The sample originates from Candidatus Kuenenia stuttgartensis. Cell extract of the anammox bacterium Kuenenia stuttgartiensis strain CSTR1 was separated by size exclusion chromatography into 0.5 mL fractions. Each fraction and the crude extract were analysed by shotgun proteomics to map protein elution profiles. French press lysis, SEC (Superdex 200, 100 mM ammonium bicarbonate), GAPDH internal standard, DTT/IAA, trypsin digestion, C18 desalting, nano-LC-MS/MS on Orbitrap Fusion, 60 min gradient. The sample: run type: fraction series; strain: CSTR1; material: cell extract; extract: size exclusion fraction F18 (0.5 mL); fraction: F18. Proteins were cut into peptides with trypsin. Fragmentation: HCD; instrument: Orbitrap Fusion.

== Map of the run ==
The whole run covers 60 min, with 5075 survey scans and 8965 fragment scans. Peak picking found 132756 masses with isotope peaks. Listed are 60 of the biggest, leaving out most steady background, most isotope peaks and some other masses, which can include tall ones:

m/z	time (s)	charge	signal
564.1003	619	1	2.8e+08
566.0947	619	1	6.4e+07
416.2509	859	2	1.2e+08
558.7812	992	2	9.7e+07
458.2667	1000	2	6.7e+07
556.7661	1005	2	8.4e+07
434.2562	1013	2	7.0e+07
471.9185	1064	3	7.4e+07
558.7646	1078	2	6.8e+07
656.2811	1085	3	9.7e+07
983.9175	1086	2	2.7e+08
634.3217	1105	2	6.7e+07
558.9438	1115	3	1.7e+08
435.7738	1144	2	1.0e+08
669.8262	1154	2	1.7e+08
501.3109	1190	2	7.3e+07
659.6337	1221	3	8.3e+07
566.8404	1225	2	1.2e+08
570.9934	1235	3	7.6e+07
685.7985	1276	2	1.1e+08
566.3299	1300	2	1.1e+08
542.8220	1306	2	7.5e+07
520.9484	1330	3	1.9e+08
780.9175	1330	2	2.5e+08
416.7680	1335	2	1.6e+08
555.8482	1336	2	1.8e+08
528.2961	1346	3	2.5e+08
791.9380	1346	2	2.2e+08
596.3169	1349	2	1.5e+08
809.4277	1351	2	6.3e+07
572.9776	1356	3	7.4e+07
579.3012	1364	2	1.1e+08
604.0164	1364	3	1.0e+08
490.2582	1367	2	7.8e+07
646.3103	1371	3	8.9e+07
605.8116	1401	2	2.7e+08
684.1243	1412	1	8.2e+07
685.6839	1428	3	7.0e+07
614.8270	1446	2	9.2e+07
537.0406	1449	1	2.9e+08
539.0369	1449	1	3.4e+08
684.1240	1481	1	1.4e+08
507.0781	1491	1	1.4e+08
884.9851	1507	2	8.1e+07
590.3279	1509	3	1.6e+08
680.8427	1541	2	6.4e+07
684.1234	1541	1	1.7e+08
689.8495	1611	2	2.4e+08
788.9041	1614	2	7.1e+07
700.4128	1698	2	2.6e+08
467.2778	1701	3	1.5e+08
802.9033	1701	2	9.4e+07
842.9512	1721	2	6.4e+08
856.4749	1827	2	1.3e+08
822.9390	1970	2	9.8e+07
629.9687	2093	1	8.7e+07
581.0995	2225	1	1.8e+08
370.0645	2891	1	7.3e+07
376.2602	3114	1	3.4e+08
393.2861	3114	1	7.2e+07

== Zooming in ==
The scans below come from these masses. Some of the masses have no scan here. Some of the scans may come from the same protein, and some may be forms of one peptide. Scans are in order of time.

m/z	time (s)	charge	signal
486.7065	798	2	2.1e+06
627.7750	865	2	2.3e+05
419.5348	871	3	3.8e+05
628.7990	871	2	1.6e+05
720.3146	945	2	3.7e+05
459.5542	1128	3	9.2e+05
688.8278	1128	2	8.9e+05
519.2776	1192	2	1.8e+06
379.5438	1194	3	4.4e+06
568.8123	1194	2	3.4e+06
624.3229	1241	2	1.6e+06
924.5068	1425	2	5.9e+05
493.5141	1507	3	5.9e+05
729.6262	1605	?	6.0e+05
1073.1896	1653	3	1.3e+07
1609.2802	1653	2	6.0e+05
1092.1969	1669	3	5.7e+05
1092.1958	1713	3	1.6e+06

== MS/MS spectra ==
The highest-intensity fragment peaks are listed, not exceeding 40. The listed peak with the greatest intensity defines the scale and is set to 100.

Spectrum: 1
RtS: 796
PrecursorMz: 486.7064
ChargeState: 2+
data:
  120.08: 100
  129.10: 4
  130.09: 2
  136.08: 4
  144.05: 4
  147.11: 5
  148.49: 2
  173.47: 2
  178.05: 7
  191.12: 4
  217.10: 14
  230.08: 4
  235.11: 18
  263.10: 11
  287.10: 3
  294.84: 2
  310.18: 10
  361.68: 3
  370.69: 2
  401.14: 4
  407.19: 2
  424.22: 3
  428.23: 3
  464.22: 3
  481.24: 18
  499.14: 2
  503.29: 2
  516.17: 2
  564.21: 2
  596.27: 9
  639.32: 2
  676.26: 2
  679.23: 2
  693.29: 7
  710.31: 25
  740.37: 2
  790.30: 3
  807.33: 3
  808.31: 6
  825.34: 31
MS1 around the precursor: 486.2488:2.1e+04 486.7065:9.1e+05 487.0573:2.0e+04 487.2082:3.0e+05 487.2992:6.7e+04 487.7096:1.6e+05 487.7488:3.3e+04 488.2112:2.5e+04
Potential peptides:
- FDNDGNYK - high
Protein: Hydrazine synthase subunit alpha (kuste2861, Q1Q0T2, Kuenenia stuttgartiensis)
Ions assigned:
- imm(F), 120.08
- y(1)-H2O, 129.10
- y(1)-NH3, 130.09
- imm(Y), 136.08
- y(1), 147.11
- int(DN), 230.08
- a(2), 235.11
- b(2), 263.10
- int(NDG), 287.10
- y(2), 310.18
- int(NDGN), 401.14
- y(3)-NH3, 407.19
- y(3), 424.22
- y(4)-NH3, 464.22
- y(4), 481.24
- y(5), 596.27
- y(6)-NH3, 693.29
- y(6), 710.31
- y(7)-H2O, 807.33
- y(7)-NH3, 808.31
- y(7), 825.34

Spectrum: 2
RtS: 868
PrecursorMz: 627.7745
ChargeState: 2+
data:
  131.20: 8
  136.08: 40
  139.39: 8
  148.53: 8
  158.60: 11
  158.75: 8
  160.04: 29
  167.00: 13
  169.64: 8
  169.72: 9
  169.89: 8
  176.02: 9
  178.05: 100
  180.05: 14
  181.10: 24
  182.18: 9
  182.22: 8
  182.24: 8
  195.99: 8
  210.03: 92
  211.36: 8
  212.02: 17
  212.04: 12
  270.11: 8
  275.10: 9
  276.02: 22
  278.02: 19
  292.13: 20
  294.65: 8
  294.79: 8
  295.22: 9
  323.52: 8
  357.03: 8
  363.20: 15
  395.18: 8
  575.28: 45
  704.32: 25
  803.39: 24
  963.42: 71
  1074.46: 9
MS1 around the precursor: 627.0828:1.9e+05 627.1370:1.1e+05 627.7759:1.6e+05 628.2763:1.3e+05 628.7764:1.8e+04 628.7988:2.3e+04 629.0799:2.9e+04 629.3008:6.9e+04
Potential peptides:
- YQC[Carbamidomethyl]VEPDSTR - high
Protein: Hydrazine synthase subunit alpha (kuste2861, Q1Q0T2, Kuenenia stuttgartiensis)
Ions assigned:
- imm(Y), 136.08
- b(2)-NH3, 275.10
- b(2), 292.13
- y(3), 363.20
- y(5), 575.28
- y(6), 704.32
- y(7), 803.39
- y(8), 963.42
- y(9)-NH3, 1074.46

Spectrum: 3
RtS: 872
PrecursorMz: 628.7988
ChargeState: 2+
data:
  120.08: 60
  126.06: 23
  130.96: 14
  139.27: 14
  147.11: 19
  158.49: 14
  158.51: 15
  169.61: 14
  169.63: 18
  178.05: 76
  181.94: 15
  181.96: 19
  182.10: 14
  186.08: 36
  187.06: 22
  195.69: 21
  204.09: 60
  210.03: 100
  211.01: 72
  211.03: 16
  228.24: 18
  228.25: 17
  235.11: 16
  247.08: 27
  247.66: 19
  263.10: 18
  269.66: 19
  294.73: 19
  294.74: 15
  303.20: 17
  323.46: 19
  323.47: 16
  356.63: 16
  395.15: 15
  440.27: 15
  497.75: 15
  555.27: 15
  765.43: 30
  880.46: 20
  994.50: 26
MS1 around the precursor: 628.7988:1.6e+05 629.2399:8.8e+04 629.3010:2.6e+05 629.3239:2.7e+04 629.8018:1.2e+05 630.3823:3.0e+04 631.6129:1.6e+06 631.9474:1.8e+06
Compared with scan 1, this peptide measures about 284.18 Da heavier. Recurring here: scan 1's b(2) and y(1). Moved by the same mass: scan 1's y(4) to 765.43 (y(7) here), y(5) to 880.46 (y(8) here), y(6) to 994.50 (y(9) here).
Potential peptides:
- FDNDGNYKGVK - high
Protein: Hydrazine synthase subunit alpha (kuste2861, Q1Q0T2, Kuenenia stuttgartiensis)
Ions assigned:
- imm(F), 120.08
- y(1), 147.11
- a(2), 235.11
- b(2), 263.10
- y(3), 303.20
- y(9)++, 497.75
- y(10)++, 555.27
- y(7), 765.43
- y(8), 880.46
- y(9), 994.50

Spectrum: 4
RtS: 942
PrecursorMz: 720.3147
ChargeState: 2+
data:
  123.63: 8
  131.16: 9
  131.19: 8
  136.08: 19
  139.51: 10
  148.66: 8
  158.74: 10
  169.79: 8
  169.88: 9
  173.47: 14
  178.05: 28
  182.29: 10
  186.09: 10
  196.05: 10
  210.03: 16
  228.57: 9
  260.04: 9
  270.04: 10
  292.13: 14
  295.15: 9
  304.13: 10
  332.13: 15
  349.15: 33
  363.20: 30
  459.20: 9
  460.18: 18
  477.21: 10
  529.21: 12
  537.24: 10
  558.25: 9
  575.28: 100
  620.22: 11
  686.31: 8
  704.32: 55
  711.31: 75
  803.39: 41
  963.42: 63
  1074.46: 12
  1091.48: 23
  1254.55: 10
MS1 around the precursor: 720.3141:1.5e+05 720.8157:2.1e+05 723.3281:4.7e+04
Compared with scan 2, the neutral mass is about 185.08 Da heavier. Shared peaks include that scan's y(3), y(5), y(6), y(7) and y(8). Shifted by that mass: scan 2's b(2) to 477.21 (b(4) here).
Potential peptides:
- QGYQC[Carbamidomethyl]VEPDSTR - high
Protein: Hydrazine synthase subunit alpha (kuste2861, Q1Q0T2, Kuenenia stuttgartiensis)
Ions assigned:
- imm(Y), 136.08
- b(2), 186.09
- int(YQ), 292.13
- b(3)-NH3, 332.13
- b(3), 349.15
- y(3), 363.20
- b(4)-H2O, 459.20
- b(4)-NH3, 460.18
- b(4), 477.21
- y(9)-H2O++, 537.24
- y(5)-NH3, 558.25
- y(5), 575.28
- b(5)-NH3, 620.22
- y(6)-H2O, 686.31
- y(6), 704.32
- prec-H2O++, 711.31
- y(7), 803.39
- y(8), 963.42
- y(9)-NH3, 1074.46
- y(9), 1091.48
- y(10), 1254.55

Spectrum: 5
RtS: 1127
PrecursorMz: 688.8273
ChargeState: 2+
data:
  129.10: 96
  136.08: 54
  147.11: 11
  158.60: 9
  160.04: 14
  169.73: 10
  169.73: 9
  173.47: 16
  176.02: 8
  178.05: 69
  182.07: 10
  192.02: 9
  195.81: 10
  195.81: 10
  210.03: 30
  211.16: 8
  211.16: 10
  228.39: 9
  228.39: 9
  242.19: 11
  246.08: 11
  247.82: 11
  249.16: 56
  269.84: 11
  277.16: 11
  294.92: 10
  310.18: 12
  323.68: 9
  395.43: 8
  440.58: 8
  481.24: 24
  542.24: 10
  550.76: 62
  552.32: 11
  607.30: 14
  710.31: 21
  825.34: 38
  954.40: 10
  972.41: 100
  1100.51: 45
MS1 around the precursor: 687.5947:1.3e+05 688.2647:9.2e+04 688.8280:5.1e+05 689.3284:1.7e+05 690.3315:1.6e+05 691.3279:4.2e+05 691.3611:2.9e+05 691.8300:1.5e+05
Against scan 1, the neutral mass is about 404.24 Da heavier. Shared peaks include scan 1's y(1), y(2), y(4), y(6) and y(7).
Potential peptides:
- YLKFDNDGNYK - high
Protein: Hydrazine synthase subunit alpha (kuste2861, Q1Q0T2, Kuenenia stuttgartiensis)
Ions assigned:
- y(1)-H2O, 129.10
- imm(Y), 136.08
- y(1), 147.11
- int(LK), 242.19
- a(2), 249.16
- b(2), 277.16
- y(2), 310.18
- y(4), 481.24
- y(9)-NH3++, 542.24
- y(9)++, 550.76
- b(4), 552.32
- y(10)++, 607.30
- y(6), 710.31
- y(7), 825.34
- y(8)-H2O, 954.40
- y(8), 972.41
- y(9), 1100.51

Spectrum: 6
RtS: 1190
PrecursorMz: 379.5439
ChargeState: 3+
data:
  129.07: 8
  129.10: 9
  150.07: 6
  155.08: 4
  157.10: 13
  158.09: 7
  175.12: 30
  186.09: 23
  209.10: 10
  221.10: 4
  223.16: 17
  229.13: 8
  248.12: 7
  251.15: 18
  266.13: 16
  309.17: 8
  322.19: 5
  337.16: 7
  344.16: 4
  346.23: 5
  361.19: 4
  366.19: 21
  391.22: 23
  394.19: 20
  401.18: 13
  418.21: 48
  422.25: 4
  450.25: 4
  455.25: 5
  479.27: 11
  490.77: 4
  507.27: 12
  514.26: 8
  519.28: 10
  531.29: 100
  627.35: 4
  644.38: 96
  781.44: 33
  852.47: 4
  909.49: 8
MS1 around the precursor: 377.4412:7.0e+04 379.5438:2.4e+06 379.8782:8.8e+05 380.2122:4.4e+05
Potential peptides:
- VGAGAHLLGGER - high
Protein: Hydrazine synthase subunit alpha (kuste2861, Q1Q0T2, Kuenenia stuttgartiensis)
Ions assigned:
- int(GA), 129.07
- a(2), 129.10
- b(2), 157.10
- y(1)-NH3, 158.09
- y(1), 175.12
- int(GAG), 186.09
- int(AH), 209.10
- int(HL-CO), 223.16
- int(HL), 251.15
- int(GAH), 266.13
- int(AHL), 322.19
- int(AGAH), 337.16
- y(3)-NH3, 344.16
- y(3), 361.19
- y(7)++, 391.22
- y(4)-NH3, 401.18
- y(4), 418.21
- y(9)++, 455.25
- y(10)++, 490.77
- y(5)-NH3, 514.26
- y(11)++, 519.28
- y(5), 531.29
- y(6)-NH3, 627.35
- y(6), 644.38
- y(7), 781.44
- y(8), 852.47
- y(9), 909.49

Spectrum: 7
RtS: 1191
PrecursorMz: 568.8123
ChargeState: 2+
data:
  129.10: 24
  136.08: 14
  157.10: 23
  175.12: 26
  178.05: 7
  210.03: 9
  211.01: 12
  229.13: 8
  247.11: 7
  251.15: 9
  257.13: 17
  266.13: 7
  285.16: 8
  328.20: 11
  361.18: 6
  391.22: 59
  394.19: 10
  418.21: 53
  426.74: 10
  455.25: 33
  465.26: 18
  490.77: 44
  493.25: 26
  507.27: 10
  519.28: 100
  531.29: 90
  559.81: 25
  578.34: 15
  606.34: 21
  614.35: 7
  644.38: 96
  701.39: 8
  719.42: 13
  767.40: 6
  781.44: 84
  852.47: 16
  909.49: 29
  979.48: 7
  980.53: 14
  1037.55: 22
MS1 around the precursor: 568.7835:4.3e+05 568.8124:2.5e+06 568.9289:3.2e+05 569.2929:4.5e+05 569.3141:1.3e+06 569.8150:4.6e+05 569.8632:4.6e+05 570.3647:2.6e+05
The same neutral mass as scan 6, at another charge and at about the same time. Recurring here: that scan's y(6), y(7), y(7)++, y(8), y(9), y(9)++, y(10)++ and y(11)++.
Potential peptides:
- VGAGAHLLGGER - high
Protein: Hydrazine synthase subunit alpha (kuste2861, Q1Q0T2, Kuenenia stuttgartiensis)
Ions assigned:
- a(2), 129.10
- b(2), 157.10
- y(1), 175.12
- int(HL), 251.15
- int(GAGA), 257.13
- int(GAH), 266.13
- b(4), 285.16
- y(3), 361.18
- y(7)++, 391.22
- y(4), 418.21
- y(8)++, 426.74
- y(9)++, 455.25
- a(6), 465.26
- y(10)++, 490.77
- b(6), 493.25
- y(11)++, 519.28
- y(5), 531.29
- prec-H2O++, 559.81
- a(7), 578.34
- b(7), 606.34
- y(6), 644.38
- b(8), 719.42
- y(7), 781.44
- y(8), 852.47
- y(9), 909.49
- y(10), 980.53
- y(11), 1037.55

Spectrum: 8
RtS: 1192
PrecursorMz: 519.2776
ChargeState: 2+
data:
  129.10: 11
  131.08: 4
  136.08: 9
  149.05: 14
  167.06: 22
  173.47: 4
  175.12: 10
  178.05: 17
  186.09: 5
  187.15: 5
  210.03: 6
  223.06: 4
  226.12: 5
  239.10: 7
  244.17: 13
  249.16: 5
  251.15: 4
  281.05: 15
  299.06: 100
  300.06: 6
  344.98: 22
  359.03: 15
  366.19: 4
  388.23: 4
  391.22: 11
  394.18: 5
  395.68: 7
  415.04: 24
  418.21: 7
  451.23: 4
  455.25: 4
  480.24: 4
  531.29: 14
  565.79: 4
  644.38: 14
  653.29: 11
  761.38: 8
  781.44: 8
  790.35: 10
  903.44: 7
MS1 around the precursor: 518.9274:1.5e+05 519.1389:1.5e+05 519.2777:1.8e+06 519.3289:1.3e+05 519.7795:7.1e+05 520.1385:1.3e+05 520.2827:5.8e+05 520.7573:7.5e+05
Against scan 6, the neutral mass is about 99.07 Da lighter. Recurring here: scan 6's y(1), y(4), y(5), y(6), y(7), y(7)++ and y(9)++.
Potential peptides:
- GAGAHLLGGER - high
Protein: Hydrazine synthase subunit alpha (kuste2861, Q1Q0T2, Kuenenia stuttgartiensis)
Ions assigned:
- y(1), 175.12
- b(3), 186.09
- a(5), 366.19
- y(7)++, 391.22
- b(5), 394.18
- y(4), 418.21
- y(9)++, 455.25
- y(5), 531.29
- y(6), 644.38
- y(7), 781.44

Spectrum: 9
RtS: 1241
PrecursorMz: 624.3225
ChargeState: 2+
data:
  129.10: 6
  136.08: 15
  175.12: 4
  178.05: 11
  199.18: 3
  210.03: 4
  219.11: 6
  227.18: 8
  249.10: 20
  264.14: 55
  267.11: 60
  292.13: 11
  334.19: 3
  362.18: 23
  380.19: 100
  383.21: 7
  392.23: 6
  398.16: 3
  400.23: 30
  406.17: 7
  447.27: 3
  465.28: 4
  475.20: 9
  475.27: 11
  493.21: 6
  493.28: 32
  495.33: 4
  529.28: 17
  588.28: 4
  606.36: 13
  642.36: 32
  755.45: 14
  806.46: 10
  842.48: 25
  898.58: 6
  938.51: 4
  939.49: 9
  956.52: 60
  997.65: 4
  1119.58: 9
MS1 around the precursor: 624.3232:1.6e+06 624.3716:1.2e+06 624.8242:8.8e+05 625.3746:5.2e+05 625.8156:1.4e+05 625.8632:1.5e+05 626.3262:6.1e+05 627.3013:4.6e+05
Potential peptides:
- [Carbamidomethyl]-AYNSLLEPQR - medium
Protein: Hydrazine synthase subunit alpha (kuste2861, Q1Q0T2, Kuenenia stuttgartiensis), if the peptide is right
Ions assigned:
- imm(Y), 136.08
- y(1), 175.12
- int(LL-CO), 199.18
- int(LL), 227.18
- a(2), 264.14
- b(2), 292.13
- y(3)-NH3, 383.21
- y(3), 400.23
- b(3), 406.17
- b(4)-H2O, 475.20
- b(4), 493.21
- y(4), 529.28
- b(5)-H2O, 588.28
- y(5), 642.36
- y(6), 755.45
- y(7), 842.48
- y(8)-H2O, 938.51
- y(8)-NH3, 939.49
- y(8), 956.52
- y(9), 1119.58

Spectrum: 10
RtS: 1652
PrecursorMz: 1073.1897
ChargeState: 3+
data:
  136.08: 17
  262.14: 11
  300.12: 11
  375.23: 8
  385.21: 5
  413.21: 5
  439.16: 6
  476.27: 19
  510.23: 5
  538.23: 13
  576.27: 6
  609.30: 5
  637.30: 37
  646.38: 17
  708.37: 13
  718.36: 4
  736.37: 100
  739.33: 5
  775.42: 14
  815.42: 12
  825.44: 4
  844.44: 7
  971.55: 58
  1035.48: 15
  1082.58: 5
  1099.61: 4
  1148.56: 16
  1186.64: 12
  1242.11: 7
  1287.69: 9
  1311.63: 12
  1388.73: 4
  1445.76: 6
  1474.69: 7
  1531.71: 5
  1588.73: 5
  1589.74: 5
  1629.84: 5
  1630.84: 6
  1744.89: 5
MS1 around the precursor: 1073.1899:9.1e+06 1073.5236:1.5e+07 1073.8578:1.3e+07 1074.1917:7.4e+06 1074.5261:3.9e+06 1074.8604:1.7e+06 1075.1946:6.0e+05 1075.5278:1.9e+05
Potential peptides:
- HGEDVVVPSDIYYGGPSGTTSQPVEGLTLDK - high
Protein: Hydrazine synthase subunit alpha (kuste2861, Q1Q0T2, Kuenenia stuttgartiensis)
Ions assigned:
- imm(Y), 136.08
- y(2), 262.14
- int(PSD), 300.12
- y(3), 375.23
- int(PSDI), 413.21
- b(4), 439.16
- y(4), 476.27
- a(5), 510.23
- b(5), 538.23
- int(PSDIY), 576.27
- a(6), 609.30
- b(6), 637.30
- y(6), 646.38
- a(7), 708.37
- b(7)-H2O, 718.36
- b(7), 736.37
- int(PSDIYY), 739.33
- y(7), 775.42
- y(16)++, 815.42
- y(9), 971.55
- b(10), 1035.48
- y(10)-NH3, 1082.58
- y(10), 1099.61
- b(11), 1148.56
- y(11), 1186.64
- y(12), 1287.69
- b(12), 1311.63
- y(13), 1388.73
- y(14), 1445.76
- b(13), 1474.69
- b(14), 1531.71
- b(15), 1588.73
- b(15) M+1, 1589.74
- y(16), 1629.84
- y(16) M+1, 1630.84

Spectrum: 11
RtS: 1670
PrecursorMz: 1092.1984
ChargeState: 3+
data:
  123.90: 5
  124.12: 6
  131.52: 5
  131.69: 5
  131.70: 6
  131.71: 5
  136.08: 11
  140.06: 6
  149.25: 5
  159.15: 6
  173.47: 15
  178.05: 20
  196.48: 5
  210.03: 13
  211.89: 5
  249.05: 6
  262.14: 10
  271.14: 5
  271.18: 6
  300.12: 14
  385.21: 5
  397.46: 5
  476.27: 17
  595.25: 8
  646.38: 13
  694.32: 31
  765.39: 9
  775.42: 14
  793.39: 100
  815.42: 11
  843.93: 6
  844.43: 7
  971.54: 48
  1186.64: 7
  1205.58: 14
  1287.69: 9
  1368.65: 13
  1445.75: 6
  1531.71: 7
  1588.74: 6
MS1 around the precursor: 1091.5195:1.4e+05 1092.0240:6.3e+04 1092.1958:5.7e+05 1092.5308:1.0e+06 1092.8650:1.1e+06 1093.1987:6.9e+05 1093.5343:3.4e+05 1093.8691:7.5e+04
Potential peptides:
- H[Carbamidomethyl]GEDVVVPSDIYYGGPSGTTSQPVEGLTLDK - low
- [Carbamidomethyl]-HGEDVVVPSDIYYGGPSGTTSQPVEGLTLDK - very low
Protein: Hydrazine synthase subunit alpha (kuste2861, Q1Q0T2, Kuenenia stuttgartiensis), if the peptide is right
Ions assigned for the leading candidate:
- imm(Y), 136.08
- y(2), 262.14
- int(PSD), 300.12
- y(4), 476.27
- b(5), 595.25
- y(6), 646.38
- b(6), 694.32
- a(7), 765.39
- y(7), 775.42
- b(7), 793.39
- y(16)++, 815.42
- y(17)++, 843.93
- y(17)++ M+1, 844.43
- y(9), 971.54
- y(11), 1186.64
- b(11), 1205.58
- y(12), 1287.69
- b(12), 1368.65
- y(14), 1445.75
- b(13), 1531.71
- b(14), 1588.74

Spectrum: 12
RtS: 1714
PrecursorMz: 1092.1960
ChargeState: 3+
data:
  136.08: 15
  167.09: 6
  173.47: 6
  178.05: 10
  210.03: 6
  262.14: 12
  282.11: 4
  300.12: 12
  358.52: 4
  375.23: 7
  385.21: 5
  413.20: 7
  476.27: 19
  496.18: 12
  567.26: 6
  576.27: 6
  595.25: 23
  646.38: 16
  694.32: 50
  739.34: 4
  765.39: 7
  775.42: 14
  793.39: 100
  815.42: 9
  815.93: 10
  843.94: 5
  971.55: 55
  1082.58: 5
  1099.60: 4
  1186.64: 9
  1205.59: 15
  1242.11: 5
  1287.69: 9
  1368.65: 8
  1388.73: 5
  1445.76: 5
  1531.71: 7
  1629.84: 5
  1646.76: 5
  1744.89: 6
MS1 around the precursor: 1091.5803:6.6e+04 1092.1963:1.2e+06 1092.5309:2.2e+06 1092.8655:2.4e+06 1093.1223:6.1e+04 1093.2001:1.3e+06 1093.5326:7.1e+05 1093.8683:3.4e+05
Potential peptides:
- [Carbamidomethyl]-HGEDVVVPSDIYYGGPSGTTSQPVEGLTLDK - low
- H[Carbamidomethyl]GEDVVVPSDIYYGGPSGTTSQPVEGLTLDK - very low
Protein: Hydrazine synthase subunit alpha (kuste2861, Q1Q0T2, Kuenenia stuttgartiensis), if the peptide is right
Ions assigned for the leading candidate:
- imm(Y), 136.08
- a(1), 167.09
- y(2), 262.14
- int(PSD-H2O), 282.11
- int(PSD), 300.12
- y(3), 375.23
- int(PSDI), 413.20
- y(4), 476.27
- b(4), 496.18
- a(5), 567.26
- int(PSDIY), 576.27
- b(5), 595.25
- y(6), 646.38
- b(6), 694.32
- int(PSDIYY), 739.34
- a(7), 765.39
- y(7), 775.42
- b(7), 793.39
- y(16)++, 815.42
- y(16)++ M+1, 815.93
- y(17)++, 843.94
- y(9), 971.55
- y(10)-NH3, 1082.58
- y(10), 1099.60
- y(11), 1186.64
- b(11), 1205.59
- y(12), 1287.69
- b(12), 1368.65
- y(13), 1388.73
- y(14), 1445.76
- b(13), 1531.71
- y(16), 1629.84

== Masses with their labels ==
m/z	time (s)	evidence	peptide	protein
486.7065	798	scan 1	FDNDGNYK	kuste2861
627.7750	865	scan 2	YQC[Carbamidomethyl]VEPDSTR	kuste2861
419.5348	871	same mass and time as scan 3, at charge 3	FDNDGNYKGVK	kuste2861
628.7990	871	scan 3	FDNDGNYKGVK	kuste2861
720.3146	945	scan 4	QGYQC[Carbamidomethyl]VEPDSTR	kuste2861
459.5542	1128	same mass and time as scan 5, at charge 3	YLKFDNDGNYK	kuste2861
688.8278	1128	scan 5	YLKFDNDGNYK	kuste2861
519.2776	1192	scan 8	GAGAHLLGGER	kuste2861
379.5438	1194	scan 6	VGAGAHLLGGER	kuste2861
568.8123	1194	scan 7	VGAGAHLLGGER	kuste2861
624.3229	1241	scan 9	[Carbamidomethyl]-AYNSLLEPQR (uncertain)	kuste2861, if the peptide is right
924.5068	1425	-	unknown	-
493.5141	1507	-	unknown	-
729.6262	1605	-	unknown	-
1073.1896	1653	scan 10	HGEDVVVPSDIYYGGPSGTTSQPVEGLTLDK	kuste2861
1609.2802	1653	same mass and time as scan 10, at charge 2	HGEDVVVPSDIYYGGPSGTTSQPVEGLTLDK	kuste2861
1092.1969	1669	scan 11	H[Carbamidomethyl]GEDVVVPSDIYYGGPSGTTSQPVEGLTLDK (only a guess)	kuste2861, if the peptide is right
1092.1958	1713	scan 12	[Carbamidomethyl]-HGEDVVVPSDIYYGGPSGTTSQPVEGLTLDK (only a guess)	kuste2861, if the peptide is right

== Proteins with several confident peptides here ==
- Scans 1, 2, 3, 4, 5, 6, 7, 8 and 10: 8 peptides of Hydrazine synthase subunit alpha (kuste2861, Q1Q0T2, Kuenenia stuttgartiensis). These scans cover residues 493-504, 507-518 and 623-667 of its 809 residues. Scans 9, 11 and 12 may belong here too.